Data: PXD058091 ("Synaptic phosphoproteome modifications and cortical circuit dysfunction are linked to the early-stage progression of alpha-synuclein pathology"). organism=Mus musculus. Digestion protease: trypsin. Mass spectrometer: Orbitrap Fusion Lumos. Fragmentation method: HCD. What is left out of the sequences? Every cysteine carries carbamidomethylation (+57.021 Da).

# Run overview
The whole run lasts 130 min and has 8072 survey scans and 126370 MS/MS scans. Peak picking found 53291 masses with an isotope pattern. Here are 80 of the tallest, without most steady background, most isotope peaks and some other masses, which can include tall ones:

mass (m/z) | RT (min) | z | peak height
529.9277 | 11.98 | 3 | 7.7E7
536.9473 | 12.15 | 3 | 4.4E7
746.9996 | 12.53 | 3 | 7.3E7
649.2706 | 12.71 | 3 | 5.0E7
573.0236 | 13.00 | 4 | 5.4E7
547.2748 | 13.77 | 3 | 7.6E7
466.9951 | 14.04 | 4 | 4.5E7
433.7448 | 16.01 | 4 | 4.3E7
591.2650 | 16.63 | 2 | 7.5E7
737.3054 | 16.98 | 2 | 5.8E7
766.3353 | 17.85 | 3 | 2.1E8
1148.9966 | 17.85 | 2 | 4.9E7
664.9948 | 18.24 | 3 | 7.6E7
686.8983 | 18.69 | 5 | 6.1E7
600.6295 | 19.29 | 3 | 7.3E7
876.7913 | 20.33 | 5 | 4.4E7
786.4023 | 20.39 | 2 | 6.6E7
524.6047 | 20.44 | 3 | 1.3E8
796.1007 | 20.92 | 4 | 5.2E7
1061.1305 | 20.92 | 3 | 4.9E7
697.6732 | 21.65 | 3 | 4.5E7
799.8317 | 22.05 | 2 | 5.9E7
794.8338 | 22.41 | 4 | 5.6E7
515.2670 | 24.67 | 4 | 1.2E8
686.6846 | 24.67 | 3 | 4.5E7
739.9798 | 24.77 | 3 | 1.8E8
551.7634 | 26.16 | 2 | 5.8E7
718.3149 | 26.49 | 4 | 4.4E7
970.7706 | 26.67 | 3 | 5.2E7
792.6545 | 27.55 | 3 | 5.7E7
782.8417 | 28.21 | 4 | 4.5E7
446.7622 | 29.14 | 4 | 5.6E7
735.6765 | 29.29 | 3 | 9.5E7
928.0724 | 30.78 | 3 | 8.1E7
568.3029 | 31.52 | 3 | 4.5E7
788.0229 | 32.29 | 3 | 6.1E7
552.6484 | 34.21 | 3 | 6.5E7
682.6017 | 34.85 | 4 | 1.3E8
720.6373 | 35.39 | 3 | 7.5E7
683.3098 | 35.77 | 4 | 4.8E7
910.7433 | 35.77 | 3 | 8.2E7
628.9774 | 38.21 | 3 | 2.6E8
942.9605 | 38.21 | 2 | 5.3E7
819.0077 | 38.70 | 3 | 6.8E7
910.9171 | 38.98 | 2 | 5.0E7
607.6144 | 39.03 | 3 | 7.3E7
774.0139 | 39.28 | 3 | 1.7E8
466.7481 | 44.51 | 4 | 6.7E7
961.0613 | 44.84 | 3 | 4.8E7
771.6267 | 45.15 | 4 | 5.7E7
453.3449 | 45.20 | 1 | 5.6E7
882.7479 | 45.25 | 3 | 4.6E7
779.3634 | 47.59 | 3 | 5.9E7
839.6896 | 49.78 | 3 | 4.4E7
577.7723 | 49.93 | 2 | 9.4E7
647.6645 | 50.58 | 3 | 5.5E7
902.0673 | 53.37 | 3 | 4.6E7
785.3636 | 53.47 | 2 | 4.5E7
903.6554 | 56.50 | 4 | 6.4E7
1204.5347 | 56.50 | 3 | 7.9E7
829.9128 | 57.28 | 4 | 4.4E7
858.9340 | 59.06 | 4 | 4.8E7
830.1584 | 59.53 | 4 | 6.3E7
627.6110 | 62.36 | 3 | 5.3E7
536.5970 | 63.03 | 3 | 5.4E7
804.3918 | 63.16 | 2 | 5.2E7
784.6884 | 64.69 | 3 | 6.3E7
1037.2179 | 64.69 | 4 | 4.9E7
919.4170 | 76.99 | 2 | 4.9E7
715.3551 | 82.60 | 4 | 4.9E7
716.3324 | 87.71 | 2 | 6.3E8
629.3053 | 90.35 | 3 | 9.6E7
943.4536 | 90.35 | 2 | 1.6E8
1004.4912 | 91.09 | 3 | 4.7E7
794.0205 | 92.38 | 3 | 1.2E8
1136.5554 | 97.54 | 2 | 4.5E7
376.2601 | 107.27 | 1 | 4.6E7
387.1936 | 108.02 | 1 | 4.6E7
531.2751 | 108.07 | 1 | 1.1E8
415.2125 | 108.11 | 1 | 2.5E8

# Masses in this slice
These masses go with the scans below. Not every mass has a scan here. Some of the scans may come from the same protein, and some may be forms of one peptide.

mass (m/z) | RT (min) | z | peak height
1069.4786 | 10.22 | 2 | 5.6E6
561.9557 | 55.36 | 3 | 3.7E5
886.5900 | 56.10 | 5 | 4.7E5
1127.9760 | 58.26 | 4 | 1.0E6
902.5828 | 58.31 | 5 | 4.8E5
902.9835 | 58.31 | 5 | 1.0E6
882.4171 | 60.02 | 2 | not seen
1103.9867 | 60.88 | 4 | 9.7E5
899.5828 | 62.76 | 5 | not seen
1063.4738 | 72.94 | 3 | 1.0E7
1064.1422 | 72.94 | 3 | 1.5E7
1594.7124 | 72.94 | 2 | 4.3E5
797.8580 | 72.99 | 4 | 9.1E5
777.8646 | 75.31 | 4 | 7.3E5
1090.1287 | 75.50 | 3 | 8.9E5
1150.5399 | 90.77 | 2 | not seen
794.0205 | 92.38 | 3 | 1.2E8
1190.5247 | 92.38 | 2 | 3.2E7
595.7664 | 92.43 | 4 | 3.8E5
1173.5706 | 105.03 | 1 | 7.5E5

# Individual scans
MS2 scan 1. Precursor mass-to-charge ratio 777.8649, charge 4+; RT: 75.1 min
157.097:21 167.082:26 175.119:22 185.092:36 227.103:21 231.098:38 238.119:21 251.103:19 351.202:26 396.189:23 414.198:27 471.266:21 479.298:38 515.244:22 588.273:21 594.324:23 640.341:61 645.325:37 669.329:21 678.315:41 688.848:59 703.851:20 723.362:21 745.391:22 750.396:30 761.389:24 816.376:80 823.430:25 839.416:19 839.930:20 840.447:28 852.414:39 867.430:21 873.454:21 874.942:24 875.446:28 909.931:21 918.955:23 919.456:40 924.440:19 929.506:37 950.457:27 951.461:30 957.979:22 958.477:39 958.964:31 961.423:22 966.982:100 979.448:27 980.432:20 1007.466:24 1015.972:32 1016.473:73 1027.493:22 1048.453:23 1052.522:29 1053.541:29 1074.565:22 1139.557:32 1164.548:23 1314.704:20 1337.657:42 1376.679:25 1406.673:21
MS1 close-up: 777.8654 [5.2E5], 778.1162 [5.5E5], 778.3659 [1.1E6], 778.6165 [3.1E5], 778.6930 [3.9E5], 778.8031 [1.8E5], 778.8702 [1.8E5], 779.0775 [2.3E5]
Ions assigned:
m/z 351.202: y_3 +GFK
m/z 479.298: y_4 +K
m/z 594.324: y_5 +D
m/z 723.362: y_6 +E
m/z 852.414: y_7 +E
m/z 1052.522: y_9 +SL
m/z 1139.557: y_10 +S
m/z 414.198: y_11^3+ +T
m/z 1337.657: y_12 +P
m/z 669.329: y_12^2+
m/z 1015.972: y_19^2+
m/z 231.098: b_2 +TE
m/z 588.273: b_6
m/z 816.376: b_8 +LD
m/z 979.448: b_9 +Y
m/z 1406.673: y_13-98
m/z 703.851: y_13-98^2+
m/z 839.416: y_16-98^2+
m/z 874.942: y_17-98^2+
m/z 966.982: y_19-98^2+
m/z 1007.466: y_19-17^2+
m/z 961.423: b_9-18
m/z 875.446: y_17-98^2+ isotope
m/z 1016.473: y_19^2+ isotope
ID: TEATQGLDYVPSAGTIS[+79.9663]PTSSLEEDKGFK
Confidence: strong
Other candidates: none
Source protein: Microtubule-associated protein 1A (Map1a, Q9QYR6)

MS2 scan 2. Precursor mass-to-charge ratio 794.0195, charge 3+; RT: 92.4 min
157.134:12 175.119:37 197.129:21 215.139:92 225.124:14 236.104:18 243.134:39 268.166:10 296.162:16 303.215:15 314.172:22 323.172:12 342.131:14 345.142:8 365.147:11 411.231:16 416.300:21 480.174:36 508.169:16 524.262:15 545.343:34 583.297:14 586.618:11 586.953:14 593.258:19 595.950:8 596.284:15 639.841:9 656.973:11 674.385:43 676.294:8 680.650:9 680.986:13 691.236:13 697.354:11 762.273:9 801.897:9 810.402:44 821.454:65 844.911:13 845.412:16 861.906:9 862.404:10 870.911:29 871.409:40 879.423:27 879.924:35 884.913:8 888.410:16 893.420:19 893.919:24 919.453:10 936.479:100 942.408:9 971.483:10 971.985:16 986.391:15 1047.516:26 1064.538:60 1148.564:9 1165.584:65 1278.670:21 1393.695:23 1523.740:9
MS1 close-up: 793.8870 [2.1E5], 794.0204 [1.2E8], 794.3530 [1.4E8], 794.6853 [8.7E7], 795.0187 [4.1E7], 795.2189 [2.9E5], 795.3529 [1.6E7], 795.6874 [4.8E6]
Ions assigned:
m/z 175.119: y_1 +R
m/z 303.215: y_2 +K
m/z 416.300: y_3 +L
m/z 545.343: y_4 +E
m/z 674.385: y_5 +E
m/z 821.454: y_6 +F
m/z 411.231: y_6^2+
m/z 936.479: y_7 +D
m/z 1064.538: y_8 +Q
m/z 1165.584: y_9 +T
m/z 583.297: y_9^2+
m/z 1278.670: y_10 +L
m/z 639.841: y_10^2+
m/z 1393.695: y_11 +D
m/z 697.354: y_11^2+
m/z 810.402: y_13^2+ +PE
m/z 243.134: b_2 +EL
m/z 314.172: b_3 +A
m/z 919.453: y_7-17
m/z 1047.516: y_8-17
m/z 524.262: y_8-17^2+
m/z 1148.564: y_9-17
m/z 844.911: y_14-98^2+
m/z 225.124: b_2-18
m/z 296.162: b_3-18
m/z 215.139: a_2
m/z 342.131: int(PED)
m/z 345.142: int(TQD)
m/z 845.412: y_14-98^2+ isotope
ID: ELALS[+79.9663]S[+79.9663]PEDLTQDFEELKR
Confidence: very strong
Other candidates: none
Source protein: Microtubule-associated protein 1A (Map1a, Q9QYR6)

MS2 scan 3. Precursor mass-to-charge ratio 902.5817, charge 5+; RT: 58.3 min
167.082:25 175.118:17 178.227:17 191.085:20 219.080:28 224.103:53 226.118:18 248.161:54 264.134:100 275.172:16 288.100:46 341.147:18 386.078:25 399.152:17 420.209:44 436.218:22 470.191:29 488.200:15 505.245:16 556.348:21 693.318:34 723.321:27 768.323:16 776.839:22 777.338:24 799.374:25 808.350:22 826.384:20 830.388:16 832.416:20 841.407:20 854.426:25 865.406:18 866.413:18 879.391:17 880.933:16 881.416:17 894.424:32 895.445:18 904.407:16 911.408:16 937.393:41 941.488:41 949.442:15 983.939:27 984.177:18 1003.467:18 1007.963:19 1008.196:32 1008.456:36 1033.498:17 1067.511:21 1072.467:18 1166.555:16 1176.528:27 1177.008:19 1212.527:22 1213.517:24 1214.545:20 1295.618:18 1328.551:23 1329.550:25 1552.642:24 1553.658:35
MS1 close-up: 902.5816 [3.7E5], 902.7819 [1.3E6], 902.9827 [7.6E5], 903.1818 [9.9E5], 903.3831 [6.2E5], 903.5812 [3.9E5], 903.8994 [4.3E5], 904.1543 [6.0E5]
Ions assigned:
m/z 248.161: y_2 +TK
m/z 420.209: y_4 +GD
m/z 693.318: y_6 +SW
m/z 808.350: y_7 +D
m/z 937.393: y_8 +E
m/z 1212.527: y_10 +FQ
m/z 1552.642: y_13 +PQD
m/z 776.839: y_13^2+
m/z 219.080: b_2 +M[+15.9949]A
m/z 386.078: b_3 +S[+79.9663]
m/z 768.323: y_13-17^2+
m/z 288.100: b_3-98
m/z 723.321: b_8-98
m/z 191.085: a_2
m/z 341.147: int(PQD)
m/z 436.218: int(PPPSG)
m/z 470.191: int(EPQD)
m/z 777.338: y_13^2+ isotope
m/z 1553.658: y_13 isotope
ID: M[+15.9949]AS[+79.9663]PPPSGPPSAAHTPFHQS[+79.9663]PVEEKSEPQDFQEDSWGDTK
Confidence: weak
Other candidates: M[+15.9949]AS[+79.9663]PPPSGPPSAAHT[+79.9663]PFHQSPVEEKSEPQDFQEDSWGDTK - very weak; M[+15.9949]AS[+79.9663]PPPSGPPSAAHTPFHQSPVEEKS[+79.9663]EPQDFQEDSWGDTK - very weak; M[+15.9949]AS[+79.9663]PPPSGPPS[+79.9663]AAHTPFHQSPVEEKSEPQDFQEDSWGDTK - very weak
Too few site-determining ions to place the modification firmly.
Source protein: Microtubule-associated protein 1A (Map1a, Q9QYR6)

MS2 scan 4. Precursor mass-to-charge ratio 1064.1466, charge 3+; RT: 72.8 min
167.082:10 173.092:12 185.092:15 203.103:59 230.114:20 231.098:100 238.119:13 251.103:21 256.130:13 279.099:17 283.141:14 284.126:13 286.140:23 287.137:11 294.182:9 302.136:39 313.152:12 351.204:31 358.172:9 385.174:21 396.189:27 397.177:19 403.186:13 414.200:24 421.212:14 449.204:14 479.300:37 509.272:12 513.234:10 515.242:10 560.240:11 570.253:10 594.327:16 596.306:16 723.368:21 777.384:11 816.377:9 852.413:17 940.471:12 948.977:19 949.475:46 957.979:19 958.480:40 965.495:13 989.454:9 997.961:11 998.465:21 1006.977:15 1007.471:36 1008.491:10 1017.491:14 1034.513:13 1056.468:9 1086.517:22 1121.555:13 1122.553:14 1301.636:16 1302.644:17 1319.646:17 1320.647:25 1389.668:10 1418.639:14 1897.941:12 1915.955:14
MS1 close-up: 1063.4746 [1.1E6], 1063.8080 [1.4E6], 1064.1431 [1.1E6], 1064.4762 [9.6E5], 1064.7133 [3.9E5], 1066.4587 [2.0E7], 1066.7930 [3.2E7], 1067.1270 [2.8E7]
Ions assigned:
m/z 294.182: y_2 +FK
m/z 351.204: y_3 +G
m/z 479.300: y_4 +K
m/z 594.327: y_5 +D
m/z 723.368: y_6 +E
m/z 852.413: y_7 +E
m/z 965.495: y_8 +L
m/z 231.098: b_2 +TE
m/z 302.136: b_3 +A
m/z 403.186: b_4 +T
m/z 816.377: b_8
m/z 1034.513: y_9-98
m/z 1121.555: y_10-98
m/z 1319.646: y_12-98
m/z 1006.977: y_19-98^2+
m/z 284.126: b_3-18
m/z 385.174: b_4-18
m/z 513.234: b_5-18
m/z 570.253: b_6-18
m/z 203.103: a_2
m/z 230.114: int(AGT)
m/z 238.119: int(PSA-18)
m/z 256.130: int(PSA)
m/z 286.140: int(GLD)
m/z 287.137: int(TQG)
m/z 313.152: int(PSAG)
m/z 358.172: int(ATQG)
m/z 414.200: int(QGLD)
m/z 449.204: int(GLDY)
m/z 1007.471: y_19-98^2+ isotope
m/z 1122.553: y_10-98 isotope
m/z 1320.647: y_12-98 isotope
ID: TEATQGLDYVPSAGTIS[+79.9663]PTSS[+79.9663]LEEDKGFK as its M+2 isotope
Confidence: moderate
Other candidates: TEATQGLDYVPSAGTIS[+79.9663]PTS[+79.9663]SLEEDKGFK as its M+2 isotope - very weak; TEATQGLDYVPS[+79.9663]AGTISPTSS[+79.9663]LEEDKGFK as its M+2 isotope - very weak; TEATQGLDYVPSAGT[+79.9663]ISPTSS[+79.9663]LEEDKGFK as its M+2 isotope - very weak
Too few site-determining ions to place the modification firmly.
Source protein: Microtubule-associated protein 1A (Map1a, Q9QYR6)

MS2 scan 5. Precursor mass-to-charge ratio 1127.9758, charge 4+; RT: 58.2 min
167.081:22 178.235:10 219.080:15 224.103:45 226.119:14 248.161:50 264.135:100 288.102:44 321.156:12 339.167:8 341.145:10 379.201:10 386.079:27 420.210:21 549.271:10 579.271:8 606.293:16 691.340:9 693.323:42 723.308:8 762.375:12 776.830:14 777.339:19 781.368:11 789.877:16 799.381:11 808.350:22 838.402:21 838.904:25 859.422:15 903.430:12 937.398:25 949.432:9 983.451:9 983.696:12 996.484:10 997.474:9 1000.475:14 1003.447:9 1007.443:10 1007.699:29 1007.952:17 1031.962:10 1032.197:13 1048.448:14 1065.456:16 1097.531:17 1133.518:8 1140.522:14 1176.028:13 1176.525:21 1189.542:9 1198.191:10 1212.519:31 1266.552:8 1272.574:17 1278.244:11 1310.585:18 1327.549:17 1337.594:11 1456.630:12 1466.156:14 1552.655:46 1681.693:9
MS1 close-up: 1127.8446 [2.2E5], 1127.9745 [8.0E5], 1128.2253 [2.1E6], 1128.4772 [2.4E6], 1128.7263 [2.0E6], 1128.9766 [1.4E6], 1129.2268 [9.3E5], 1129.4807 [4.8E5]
Ions assigned:
m/z 248.161: y_2 +TK
m/z 420.210: y_4 +GD
m/z 606.293: y_5 +W
m/z 693.323: y_6 +S
m/z 808.350: y_7 +D
m/z 937.398: y_8 +E
m/z 1065.456: y_9 +Q
m/z 1212.519: y_10 +F
m/z 1327.549: y_11 +D
m/z 1552.655: y_13 +PQ
m/z 776.830: y_13^2+
m/z 1681.693: y_14 +E
m/z 1176.028: y_20^2+
m/z 1310.585: y_35^3+
m/z 219.080: b_2 +M[+15.9949]A
m/z 386.079: b_3 +S[+79.9663]
m/z 1456.630: y_24-18^2+
m/z 288.102: b_3-98
m/z 579.271: b_6-98
m/z 723.308: b_8-98
m/z 339.167: int(PPSG)
m/z 341.145: int(PQD)
m/z 379.201: int(PPPS)
m/z 1176.525: y_20^2+ isotope
ID: M[+15.9949]AS[+79.9663]PPPSGPPSAAHTPFHQS[+79.9663]PVEEKSEPQDFQEDSWGDTK
Confidence: weak
Other candidates: M[+15.9949]AS[+79.9663]PPPSGPPSAAHT[+79.9663]PFHQSPVEEKSEPQDFQEDSWGDTK - very weak; M[+15.9949]AS[+79.9663]PPPSGPPS[+79.9663]AAHTPFHQSPVEEKSEPQDFQEDSWGDTK - very weak
Too few site-determining ions to place the modification firmly.
Source protein: Microtubule-associated protein 1A (Map1a, Q9QYR6)

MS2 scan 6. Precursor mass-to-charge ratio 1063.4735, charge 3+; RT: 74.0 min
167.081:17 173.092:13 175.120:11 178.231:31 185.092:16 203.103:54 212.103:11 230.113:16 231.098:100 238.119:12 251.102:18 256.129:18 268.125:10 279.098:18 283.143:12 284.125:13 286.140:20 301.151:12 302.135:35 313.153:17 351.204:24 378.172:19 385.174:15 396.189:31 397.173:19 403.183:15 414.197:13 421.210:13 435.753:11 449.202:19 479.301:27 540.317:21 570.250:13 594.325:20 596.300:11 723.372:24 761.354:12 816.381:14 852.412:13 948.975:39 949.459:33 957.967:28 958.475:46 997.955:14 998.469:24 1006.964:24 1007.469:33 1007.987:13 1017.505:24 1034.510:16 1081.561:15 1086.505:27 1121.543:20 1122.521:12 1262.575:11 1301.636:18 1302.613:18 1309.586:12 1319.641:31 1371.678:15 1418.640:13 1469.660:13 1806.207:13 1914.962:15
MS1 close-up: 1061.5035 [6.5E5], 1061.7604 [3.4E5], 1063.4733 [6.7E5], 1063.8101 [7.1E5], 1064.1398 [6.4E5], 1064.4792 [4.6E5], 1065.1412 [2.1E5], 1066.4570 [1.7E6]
Compared with scan 1, the neutral mass is about 79.97 Da heavier. The peaks in common include scan 1's b_2, b_8, y_3, y_4, y_5, y_6 and y_7.
Ions assigned:
m/z 351.204: y_3 +GFK
m/z 479.301: y_4 +K
m/z 594.325: y_5 +D
m/z 723.372: y_6 +E
m/z 852.412: y_7 +E
m/z 231.098: b_2 +TE
m/z 302.135: b_3 +A
m/z 403.183: b_4 +T
m/z 816.381: b_8
m/z 1034.510: y_9-98
m/z 1121.543: y_10-98
m/z 1319.641: y_12-98
m/z 1006.964: y_19-98^2+
m/z 284.125: b_3-18
m/z 385.174: b_4-18
m/z 570.250: b_6-18
m/z 203.103: a_2
m/z 212.103: int(AGT-18)
m/z 230.113: int(AGT)
m/z 238.119: int(PSA-18)
m/z 256.129: int(PSA)
m/z 283.143: int(ATQ-18)
m/z 286.140: int(GLD)
m/z 301.151: int(ATQ)
m/z 313.153: int(PSAG)
m/z 414.197: int(QGLD)
m/z 449.202: int(GLDY)
m/z 1007.469: y_19-98^2+ isotope
ID: TEATQGLDYVPSAGTIS[+79.9663]PTSS[+79.9663]LEEDKGFK
Confidence: moderate
Other candidates: TEATQGLDYVPSAGTIS[+79.9663]PTS[+79.9663]SLEEDKGFK - very weak; TEATQGLDYVPSAGT[+79.9663]ISPTSS[+79.9663]LEEDKGFK - very weak
Too few site-determining ions to place the modification firmly.
Source protein: Microtubule-associated protein 1A (Map1a, Q9QYR6)

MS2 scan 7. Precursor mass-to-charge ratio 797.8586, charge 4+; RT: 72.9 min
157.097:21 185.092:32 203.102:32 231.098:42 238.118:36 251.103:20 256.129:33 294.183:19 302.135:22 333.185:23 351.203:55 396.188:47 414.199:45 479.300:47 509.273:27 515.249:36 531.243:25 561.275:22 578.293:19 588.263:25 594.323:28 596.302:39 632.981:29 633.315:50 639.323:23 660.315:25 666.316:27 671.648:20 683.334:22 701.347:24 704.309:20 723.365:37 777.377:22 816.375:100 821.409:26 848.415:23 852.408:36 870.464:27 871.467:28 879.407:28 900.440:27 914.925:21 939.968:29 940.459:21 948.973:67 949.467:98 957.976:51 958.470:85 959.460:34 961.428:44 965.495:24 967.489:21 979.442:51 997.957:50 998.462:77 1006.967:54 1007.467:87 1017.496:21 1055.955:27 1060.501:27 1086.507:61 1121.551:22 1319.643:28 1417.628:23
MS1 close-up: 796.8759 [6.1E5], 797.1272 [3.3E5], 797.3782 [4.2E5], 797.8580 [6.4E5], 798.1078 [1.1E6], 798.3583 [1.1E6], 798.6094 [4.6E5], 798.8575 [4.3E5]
Ions assigned:
m/z 294.183: y_2 +FK
m/z 351.203: y_3 +G
m/z 479.300: y_4 +K
m/z 594.323: y_5 +D
m/z 723.365: y_6 +E
m/z 852.408: y_7 +E
m/z 965.495: y_8 +L
m/z 1417.628: y_12
m/z 1055.955: y_19^2+
m/z 704.309: y_19^3+
m/z 231.098: b_2 +TE
m/z 302.135: b_3 +A
m/z 531.243: b_5 +TQ
m/z 588.263: b_6 +G
m/z 701.347: b_7 +L
m/z 816.375: b_8 +D
m/z 979.442: b_9 +Y
m/z 1121.551: y_10-98
m/z 561.275: y_10-98^2+
m/z 1319.643: y_12-98
m/z 879.407: y_16-98^2+
m/z 914.925: y_17-98^2+
m/z 1006.967: y_19-98^2+
m/z 683.334: b_7-18
m/z 961.428: b_9-18
m/z 1060.501: b_10-18
m/z 203.102: a_2
m/z 157.097: int(PS-28)
m/z 185.092: int(PS)
m/z 238.118: int(PSA-18)
m/z 256.129: int(PSA)
m/z 414.199: int(QGLD)
m/z 1007.467: y_19-98^2+ isotope
ID: TEATQGLDYVPSAGTIS[+79.9663]PTS[+79.9663]SLEEDKGFK
Confidence: weak
Other candidates: TEATQGLDYVPSAGTIS[+79.9663]PTSS[+79.9663]LEEDKGFK - very weak; TEATQGLDYVPSAGT[+79.9663]ISPTS[+79.9663]SLEEDKGFK - very weak; TEATQGLDYVPSAGT[+79.9663]ISPTSS[+79.9663]LEEDKGFK - very weak
Too few site-determining ions to place the modification firmly.
Source protein: Microtubule-associated protein 1A (Map1a, Q9QYR6)

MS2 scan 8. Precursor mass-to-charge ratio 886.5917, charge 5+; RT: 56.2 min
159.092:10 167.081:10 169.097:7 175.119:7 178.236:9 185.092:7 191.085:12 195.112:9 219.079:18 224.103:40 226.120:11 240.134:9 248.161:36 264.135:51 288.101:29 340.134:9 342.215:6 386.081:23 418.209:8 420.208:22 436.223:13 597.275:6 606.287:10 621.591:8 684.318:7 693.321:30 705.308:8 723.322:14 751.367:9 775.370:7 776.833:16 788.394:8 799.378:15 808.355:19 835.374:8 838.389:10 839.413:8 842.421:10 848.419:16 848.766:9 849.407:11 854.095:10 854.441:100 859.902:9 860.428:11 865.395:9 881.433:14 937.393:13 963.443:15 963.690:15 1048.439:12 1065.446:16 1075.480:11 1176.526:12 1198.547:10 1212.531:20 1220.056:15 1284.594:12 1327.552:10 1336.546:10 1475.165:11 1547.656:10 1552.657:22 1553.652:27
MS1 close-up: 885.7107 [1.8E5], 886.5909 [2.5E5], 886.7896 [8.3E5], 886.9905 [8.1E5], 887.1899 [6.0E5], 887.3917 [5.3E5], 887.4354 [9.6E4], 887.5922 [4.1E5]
Ions assigned:
m/z 248.161: y_2 +TK
m/z 420.208: y_4 +GD
m/z 606.287: y_5 +W
m/z 693.321: y_6 +S
m/z 808.355: y_7 +D
m/z 937.393: y_8 +E
m/z 1065.446: y_9 +Q
m/z 1212.531: y_10 +F
m/z 1327.552: y_11 +D
m/z 1552.657: y_13 +PQ
m/z 776.833: y_13^2+
m/z 219.079: b_2 +M[+15.9949]A
m/z 386.081: b_3 +S[+79.9663]
m/z 1048.439: y_9-17
m/z 288.101: b_3-98
m/z 723.322: b_8-98
m/z 1075.480: b_12-98
m/z 191.085: a_2
m/z 436.223: int(PPPSG)
m/z 597.275: int(PFHQS)
m/z 159.092: imm(W)
m/z 1553.652: y_13 isotope
ID: M[+15.9949]AS[+79.9663]PPPSGPPSAAHTPFHQSPVEEKSEPQDFQEDSWGDTK
Confidence: moderate
Other candidates: M[+15.9949]ASPPPSGPPSAAHTPFHQS[+79.9663]PVEEKSEPQDFQEDSWGDTK - very weak
Too few site-determining ions to place the modification firmly.
Source protein: Microtubule-associated protein 1A (Map1a, Q9QYR6)

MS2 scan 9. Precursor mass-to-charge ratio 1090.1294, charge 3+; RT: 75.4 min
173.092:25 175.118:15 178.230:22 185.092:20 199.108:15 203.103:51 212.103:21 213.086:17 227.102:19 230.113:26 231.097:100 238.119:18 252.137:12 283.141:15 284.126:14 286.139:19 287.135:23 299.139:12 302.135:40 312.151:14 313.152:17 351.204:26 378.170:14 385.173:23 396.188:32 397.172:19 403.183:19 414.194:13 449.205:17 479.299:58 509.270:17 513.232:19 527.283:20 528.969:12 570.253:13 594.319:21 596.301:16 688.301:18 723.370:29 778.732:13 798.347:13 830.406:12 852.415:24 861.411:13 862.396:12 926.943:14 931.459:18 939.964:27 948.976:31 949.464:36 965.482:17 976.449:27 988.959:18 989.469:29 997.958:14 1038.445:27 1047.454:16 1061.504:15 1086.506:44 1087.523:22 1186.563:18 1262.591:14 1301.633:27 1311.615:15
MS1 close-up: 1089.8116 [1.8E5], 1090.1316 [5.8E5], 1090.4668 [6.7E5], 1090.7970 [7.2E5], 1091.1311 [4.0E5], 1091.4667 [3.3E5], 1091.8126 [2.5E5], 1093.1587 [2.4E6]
Ions assigned:
m/z 351.204: y_3 +GFK
m/z 479.299: y_4 +K
m/z 594.319: y_5 +D
m/z 723.370: y_6 +E
m/z 852.415: y_7 +E
m/z 965.482: y_8 +L
m/z 231.097: b_2 +TE
m/z 302.135: b_3 +A
m/z 403.183: b_4 +T
m/z 213.086: b_2-18
m/z 284.126: b_3-18
m/z 385.173: b_4-18
m/z 513.232: b_5-18
m/z 570.253: b_6-18
m/z 203.103: a_2
m/z 212.103: int(AGT-18)
m/z 230.113: int(AGT)
m/z 286.139: int(GLD)
m/z 287.135: int(TQG)
m/z 449.205: int(GLDY)
ID: TEATQGLDYVPS[+79.9663]AGTIS[+79.9663]PTSS[+79.9663]LEEDKGFK
Confidence: very weak
Other candidates: TEATQGLDYVPS[+79.9663]AGTIS[+79.9663]PTS[+79.9663]SLEEDKGFK - very weak; TEATQGLDYVPSAGTIS[+79.9663]PTS[+79.9663]S[+79.9663]LEEDKGFK - very weak; TEATQGLDY[+79.9663]VPS[+79.9663]AGTIS[+79.9663]PTSSLEEDKGFK - very weak
Too few site-determining ions to place the modification firmly.
Source protein: Microtubule-associated protein 1A (Map1a, Q9QYR6), if the peptide is right

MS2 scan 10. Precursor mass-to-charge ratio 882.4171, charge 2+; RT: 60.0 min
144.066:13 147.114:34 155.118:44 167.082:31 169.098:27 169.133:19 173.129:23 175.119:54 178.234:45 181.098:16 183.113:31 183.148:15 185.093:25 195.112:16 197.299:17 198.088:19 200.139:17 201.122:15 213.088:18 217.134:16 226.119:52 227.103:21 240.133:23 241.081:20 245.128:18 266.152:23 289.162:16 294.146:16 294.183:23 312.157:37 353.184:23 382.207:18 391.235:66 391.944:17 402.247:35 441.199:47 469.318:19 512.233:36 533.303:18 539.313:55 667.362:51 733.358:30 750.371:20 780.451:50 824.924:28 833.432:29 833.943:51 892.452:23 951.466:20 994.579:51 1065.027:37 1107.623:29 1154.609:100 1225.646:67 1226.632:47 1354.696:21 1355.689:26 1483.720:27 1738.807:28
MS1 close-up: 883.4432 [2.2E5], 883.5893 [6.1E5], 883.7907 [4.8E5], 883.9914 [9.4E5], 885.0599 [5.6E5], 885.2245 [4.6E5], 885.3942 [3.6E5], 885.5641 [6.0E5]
Ions assigned:
m/z 175.119: y_1 +R
m/z 289.162: y_2 +N
m/z 402.247: y_3 +L
m/z 667.362: y_5 +QH
m/z 780.451: y_6 +L
m/z 994.579: y_8 +LT
m/z 1154.609: y_9 +C
m/z 1225.646: y_10 +A
m/z 1354.696: y_11 +E
m/z 1483.720: y_12 +E
m/z 733.358: y_12-18^2+
m/z 183.113: b_2-98
m/z 312.157: b_3-98
m/z 441.199: b_4-98
m/z 512.233: b_5-98
m/z 833.432: precursor-98^2+
m/z 1355.689: y_11 isotope
ID: S[+79.9663]IEEACLTLQHLNR
Confidence: very strong
Other candidates: none
Source protein: Microtubule-associated protein 1A (Map1a, Q9QYR6)

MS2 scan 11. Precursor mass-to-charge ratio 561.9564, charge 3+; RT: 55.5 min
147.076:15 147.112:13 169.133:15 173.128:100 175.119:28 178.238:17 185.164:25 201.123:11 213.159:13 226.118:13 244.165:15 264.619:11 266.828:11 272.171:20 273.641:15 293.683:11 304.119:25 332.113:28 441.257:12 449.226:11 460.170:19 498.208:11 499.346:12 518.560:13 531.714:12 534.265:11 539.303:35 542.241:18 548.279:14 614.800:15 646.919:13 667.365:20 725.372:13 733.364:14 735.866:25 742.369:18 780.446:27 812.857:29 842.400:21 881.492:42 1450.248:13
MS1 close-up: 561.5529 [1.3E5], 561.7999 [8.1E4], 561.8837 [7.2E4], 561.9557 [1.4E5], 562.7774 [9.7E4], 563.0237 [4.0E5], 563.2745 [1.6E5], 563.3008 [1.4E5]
Compared with scan 10, the neutral mass is about 79.97 Da lighter. Shared peaks include scan 10's y_1, y_5 and y_6.
Ions assigned:
m/z 175.119: y_1 +R
m/z 539.303: y_4 +HLN
m/z 667.365: y_5 +Q
m/z 780.446: y_6 +L
m/z 881.492: y_7 +T
m/z 742.369: y_12^2+
m/z 201.123: b_2 +SI
m/z 733.364: y_12-18^2+
m/z 173.128: a_2
ID: SIEEACLTLQHLNR
Confidence: strong
Other candidates: none
Source protein: Microtubule-associated protein 1A (Map1a, Q9QYR6)

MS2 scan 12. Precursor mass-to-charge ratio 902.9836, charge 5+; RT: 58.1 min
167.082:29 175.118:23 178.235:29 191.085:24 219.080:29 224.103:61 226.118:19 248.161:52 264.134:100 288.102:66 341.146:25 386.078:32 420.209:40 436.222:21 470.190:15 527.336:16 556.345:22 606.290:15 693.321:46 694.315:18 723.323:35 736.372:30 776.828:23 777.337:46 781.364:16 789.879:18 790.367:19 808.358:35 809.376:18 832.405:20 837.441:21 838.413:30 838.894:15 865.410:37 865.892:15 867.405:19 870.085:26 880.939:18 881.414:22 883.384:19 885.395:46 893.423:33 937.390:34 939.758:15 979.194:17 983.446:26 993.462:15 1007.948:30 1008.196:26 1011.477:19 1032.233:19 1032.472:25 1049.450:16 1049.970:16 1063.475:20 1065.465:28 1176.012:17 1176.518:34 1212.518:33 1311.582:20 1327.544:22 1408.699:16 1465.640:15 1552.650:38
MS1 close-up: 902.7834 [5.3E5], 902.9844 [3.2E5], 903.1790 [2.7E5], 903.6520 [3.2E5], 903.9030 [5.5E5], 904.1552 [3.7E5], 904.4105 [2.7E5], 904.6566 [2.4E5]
Ions assigned:
m/z 248.161: y_2 +TK
m/z 420.209: y_4 +GD
m/z 606.290: y_5 +W
m/z 693.321: y_6 +S
m/z 937.390: y_8 +ED
m/z 1212.518: y_10 +FQ
m/z 1327.544: y_11 +D
m/z 1552.650: y_13 +PQ
m/z 776.828: y_13^2+
m/z 1176.012: y_20^2+
m/z 219.080: b_2 +M[+15.9949]A
m/z 386.078: b_3 +S[+79.9663]
m/z 288.102: b_3-98
m/z 191.085: a_2
m/z 341.146: int(PQD)
m/z 436.222: int(PPPSG)
m/z 470.190: int(EPQD)
m/z 777.337: y_13^2+ isotope
m/z 1176.518: y_20^2+ isotope
ID: M[+15.9949]AS[+79.9663]PPPSGPPSAAHTPFHQS[+79.9663]PVEEKSEPQDFQEDSWGDTK as its M+2 isotope
Confidence: weak
Other candidates: M[+15.9949]AS[+79.9663]PPPSGPPSAAHT[+79.9663]PFHQSPVEEKSEPQDFQEDSWGDTK as its M+2 isotope - very weak; M[+15.9949]AS[+79.9663]PPPSGPPS[+79.9663]AAHTPFHQSPVEEKSEPQDFQEDSWGDTK as its M+2 isotope - very weak
Too few site-determining ions to place the modification firmly.
Source protein: Microtubule-associated protein 1A (Map1a, Q9QYR6)

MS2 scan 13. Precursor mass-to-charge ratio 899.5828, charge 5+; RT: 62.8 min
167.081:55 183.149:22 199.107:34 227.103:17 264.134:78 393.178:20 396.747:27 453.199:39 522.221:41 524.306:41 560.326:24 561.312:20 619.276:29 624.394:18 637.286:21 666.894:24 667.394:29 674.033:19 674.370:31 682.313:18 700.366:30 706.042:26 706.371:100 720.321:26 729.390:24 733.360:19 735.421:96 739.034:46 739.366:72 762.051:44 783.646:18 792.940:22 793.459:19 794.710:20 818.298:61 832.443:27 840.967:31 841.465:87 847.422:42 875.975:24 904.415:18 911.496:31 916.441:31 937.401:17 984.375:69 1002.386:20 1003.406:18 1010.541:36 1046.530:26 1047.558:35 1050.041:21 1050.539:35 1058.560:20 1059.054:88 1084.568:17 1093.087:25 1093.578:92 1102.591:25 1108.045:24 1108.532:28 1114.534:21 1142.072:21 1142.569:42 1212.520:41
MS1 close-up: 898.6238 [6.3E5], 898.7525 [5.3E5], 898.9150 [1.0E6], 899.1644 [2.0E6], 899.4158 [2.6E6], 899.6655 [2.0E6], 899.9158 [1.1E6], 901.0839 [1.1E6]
Ions assigned:
m/z 937.401: y_8
m/z 1212.520: y_10 +FQ
m/z 733.360: b_16-98^2+
ID: MASPPPSGPPSAAHT[+79.9663]PFHQS[+79.9663]PVEEKSEPQDFQEDSWGDTK as its M+1 isotope
Confidence: very weak
Other candidates: MAS[+79.9663]PPPSGPPSAAHTPFHQS[+79.9663]PVEEKSEPQDFQEDSWGDTK as its M+1 isotope - very weak; MASPPPSGPPSAAHTPFHQS[+79.9663]PVEEKS[+79.9663]EPQDFQEDSWGDTK as its M+1 isotope - very weak
Too few site-determining ions to place the modification firmly.
Source protein: Microtubule-associated protein 1A (Map1a, Q9QYR6), if the peptide is right

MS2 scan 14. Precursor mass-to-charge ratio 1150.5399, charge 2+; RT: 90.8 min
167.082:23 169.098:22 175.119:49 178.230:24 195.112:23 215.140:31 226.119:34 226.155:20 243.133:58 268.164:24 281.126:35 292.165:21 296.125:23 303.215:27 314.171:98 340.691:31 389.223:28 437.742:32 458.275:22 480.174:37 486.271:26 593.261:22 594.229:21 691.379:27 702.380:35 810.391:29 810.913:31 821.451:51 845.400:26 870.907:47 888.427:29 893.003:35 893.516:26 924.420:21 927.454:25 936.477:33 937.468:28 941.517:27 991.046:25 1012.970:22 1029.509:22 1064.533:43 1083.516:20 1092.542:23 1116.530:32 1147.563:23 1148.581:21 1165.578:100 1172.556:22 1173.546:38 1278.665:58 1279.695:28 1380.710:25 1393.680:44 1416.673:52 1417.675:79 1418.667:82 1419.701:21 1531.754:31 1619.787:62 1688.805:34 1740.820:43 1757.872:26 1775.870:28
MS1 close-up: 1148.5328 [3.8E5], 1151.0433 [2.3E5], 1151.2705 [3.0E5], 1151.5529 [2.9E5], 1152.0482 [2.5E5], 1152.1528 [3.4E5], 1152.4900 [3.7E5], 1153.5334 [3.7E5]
Against scan 2, the neutral mass is about 79.97 Da lighter. Recurring here: that scan's y_2, y_6, y_7, y_8, y_9, y_10, y_11 and y_13^2+.
Ions assigned:
m/z 175.119: y_1 +R
m/z 303.215: y_2 +K
m/z 821.451: y_6
m/z 936.477: y_7 +D
m/z 1064.533: y_8 +Q
m/z 1165.578: y_9 +T
m/z 1278.665: y_10 +L
m/z 1393.680: y_11 +D
m/z 1619.787: y_13 +PE
m/z 810.391: y_13^2+
m/z 243.133: b_2 +EL
m/z 314.171: b_3 +A
m/z 1147.563: y_9-18
m/z 1688.805: y_14-98
m/z 888.427: y_15-98^2+
m/z 924.420: b_9-98
m/z 215.140: a_2
ID: ELALSS[+79.9663]PEDLTQDFEELKR
Confidence: strong
Other candidates: ELALS[+79.9663]SPEDLTQDFEELKR - very weak
Too few site-determining ions to place the modification firmly.
Source protein: Microtubule-associated protein 1A (Map1a, Q9QYR6)

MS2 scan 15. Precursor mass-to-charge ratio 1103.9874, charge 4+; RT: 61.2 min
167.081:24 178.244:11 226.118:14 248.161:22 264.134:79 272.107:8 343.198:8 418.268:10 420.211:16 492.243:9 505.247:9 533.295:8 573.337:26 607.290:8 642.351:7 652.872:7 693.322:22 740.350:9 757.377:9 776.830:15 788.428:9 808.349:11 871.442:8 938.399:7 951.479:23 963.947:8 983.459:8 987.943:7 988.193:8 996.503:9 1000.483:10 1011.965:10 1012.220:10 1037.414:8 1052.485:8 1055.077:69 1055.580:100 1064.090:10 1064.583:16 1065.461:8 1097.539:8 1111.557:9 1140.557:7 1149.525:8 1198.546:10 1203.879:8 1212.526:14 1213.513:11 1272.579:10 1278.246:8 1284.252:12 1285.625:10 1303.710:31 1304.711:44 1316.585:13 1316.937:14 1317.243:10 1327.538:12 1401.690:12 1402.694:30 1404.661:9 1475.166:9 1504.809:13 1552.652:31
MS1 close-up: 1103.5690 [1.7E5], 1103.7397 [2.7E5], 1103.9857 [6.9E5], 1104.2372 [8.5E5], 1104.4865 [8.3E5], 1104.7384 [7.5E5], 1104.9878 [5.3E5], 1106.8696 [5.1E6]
Ions assigned:
m/z 248.161: y_2 +TK
m/z 420.211: y_4 +GD
m/z 693.322: y_6 +SW
m/z 808.349: y_7 +D
m/z 1065.461: y_9 +QE
m/z 1212.526: y_10 +F
m/z 1327.538: y_11 +D
m/z 1552.652: y_13 +PQ
m/z 776.830: y_13^2+
m/z 272.107: b_3-98
ID: MAS[+79.9663]PPPSGPPSAAHTPFHQSPVEEKSEPQDFQEDSWGDTK
Confidence: very weak
Other candidates: MASPPPSGPPSAAHTPFHQS[+79.9663]PVEEKSEPQDFQEDSWGDTK - very weak; MASPPPSGPPSAAHT[+79.9663]PFHQSPVEEKSEPQDFQEDSWGDTK - very weak
Too few site-determining ions to place the modification firmly.
Source protein: Microtubule-associated protein 1A (Map1a, Q9QYR6), if the peptide is right

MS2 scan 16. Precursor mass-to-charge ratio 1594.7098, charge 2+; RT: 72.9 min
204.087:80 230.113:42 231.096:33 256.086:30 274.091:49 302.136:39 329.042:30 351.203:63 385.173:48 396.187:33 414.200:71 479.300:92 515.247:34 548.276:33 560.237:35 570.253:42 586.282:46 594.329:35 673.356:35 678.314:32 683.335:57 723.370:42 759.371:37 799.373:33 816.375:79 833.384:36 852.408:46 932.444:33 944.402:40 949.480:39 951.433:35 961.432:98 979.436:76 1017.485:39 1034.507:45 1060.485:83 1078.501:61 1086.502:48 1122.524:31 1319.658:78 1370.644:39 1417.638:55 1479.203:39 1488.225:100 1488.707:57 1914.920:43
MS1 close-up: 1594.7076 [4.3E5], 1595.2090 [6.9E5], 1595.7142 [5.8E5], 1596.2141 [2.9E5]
Ions assigned:
m/z 351.203: y_3 +GFK
m/z 479.300: y_4 +K
m/z 594.329: y_5 +D
m/z 723.370: y_6 +E
m/z 852.408: y_7 +E
m/z 1417.638: y_12
m/z 231.096: b_2 +TE
m/z 302.136: b_3 +A
m/z 816.375: b_8
m/z 979.436: b_9 +Y
m/z 1078.501: b_10 +V
m/z 1034.507: y_9-18
m/z 1319.658: y_12-98
m/z 385.173: b_4-18
m/z 570.253: b_6-18
m/z 683.335: b_7-18
m/z 961.432: b_9-18
m/z 1060.485: b_10-18
m/z 230.113: int(TQ)
m/z 414.200: int(QGLD)
ID: TEATQGLDYVPSAGTIS[+79.9663]PTS[+79.9663]SLEEDKGFK
Confidence: weak
Other candidates: TEATQGLDYVPSAGTIS[+79.9663]PTSS[+79.9663]LEEDKGFK - very weak; TEATQGLDYVPSAGTIS[+79.9663]PT[+79.9663]SSLEEDKGFK - very weak
Too few site-determining ions to place the modification firmly.
Source protein: Microtubule-associated protein 1A (Map1a, Q9QYR6), if the peptide is right

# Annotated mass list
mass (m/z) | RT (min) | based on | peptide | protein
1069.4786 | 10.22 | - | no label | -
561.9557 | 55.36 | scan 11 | SIEEACLTLQHLNR | Map1a
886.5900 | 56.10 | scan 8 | M[+15.9949]AS[+79.9663]PPPSGPPSAAHTPFHQSPVEEKSEPQDFQEDSWGDTK (site uncertain) | Map1a
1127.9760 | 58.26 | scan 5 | M[+15.9949]AS[+79.9663]PPPSGPPSAAHTPFHQS[+79.9663]PVEEKSEPQDFQEDSWGDTK (site uncertain) | Map1a
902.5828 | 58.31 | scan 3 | M[+15.9949]AS[+79.9663]PPPSGPPSAAHTPFHQS[+79.9663]PVEEKSEPQDFQEDSWGDTK (site uncertain) | Map1a
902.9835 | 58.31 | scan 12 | M[+15.9949]AS[+79.9663]PPPSGPPSAAHTPFHQS[+79.9663]PVEEKSEPQDFQEDSWGDTK as its M+2 isotope (site uncertain) | Map1a
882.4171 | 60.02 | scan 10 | S[+79.9663]IEEACLTLQHLNR | Map1a
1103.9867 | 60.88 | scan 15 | MAS[+79.9663]PPPSGPPSAAHTPFHQSPVEEKSEPQDFQEDSWGDTK (only a guess) | Map1a, if the peptide is right
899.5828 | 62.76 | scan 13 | MASPPPSGPPSAAHT[+79.9663]PFHQS[+79.9663]PVEEKSEPQDFQEDSWGDTK as its M+1 isotope (only a guess) | Map1a, if the peptide is right
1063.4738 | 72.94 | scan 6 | TEATQGLDYVPSAGTIS[+79.9663]PTSS[+79.9663]LEEDKGFK (site uncertain) | Map1a
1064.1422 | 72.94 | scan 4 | TEATQGLDYVPSAGTIS[+79.9663]PTSS[+79.9663]LEEDKGFK as its M+2 isotope (site uncertain) | Map1a
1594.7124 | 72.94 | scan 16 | TEATQGLDYVPSAGTIS[+79.9663]PTS[+79.9663]SLEEDKGFK (only a guess) | Map1a, if the peptide is right
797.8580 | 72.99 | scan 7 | TEATQGLDYVPSAGTIS[+79.9663]PTS[+79.9663]SLEEDKGFK (site uncertain) | Map1a
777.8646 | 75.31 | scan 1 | TEATQGLDYVPSAGTIS[+79.9663]PTSSLEEDKGFK | Map1a
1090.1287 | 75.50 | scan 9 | TEATQGLDYVPS[+79.9663]AGTIS[+79.9663]PTSS[+79.9663]LEEDKGFK (only a guess) | Map1a, if the peptide is right
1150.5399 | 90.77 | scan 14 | ELALSS[+79.9663]PEDLTQDFEELKR (site uncertain) | Map1a
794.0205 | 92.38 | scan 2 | ELALS[+79.9663]S[+79.9663]PEDLTQDFEELKR | Map1a
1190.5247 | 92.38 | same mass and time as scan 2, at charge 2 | ELALS[+79.9663]S[+79.9663]PEDLTQDFEELKR | Map1a
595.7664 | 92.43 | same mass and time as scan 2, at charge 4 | ELALS[+79.9663]S[+79.9663]PEDLTQDFEELKR | Map1a
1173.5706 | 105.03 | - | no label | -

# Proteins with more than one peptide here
- Scans 1, 2, 3, 4, 5, 6, 7, 8, 10, 11, 12 and 14: 4 peptides of Microtubule-associated protein 1A (Map1a, Q9QYR6). These scans cover residues 155-168, 522-540, 879-907 and 989-1028 of its 2776 residues. Scans 9, 13, 15 and 16 may belong here too.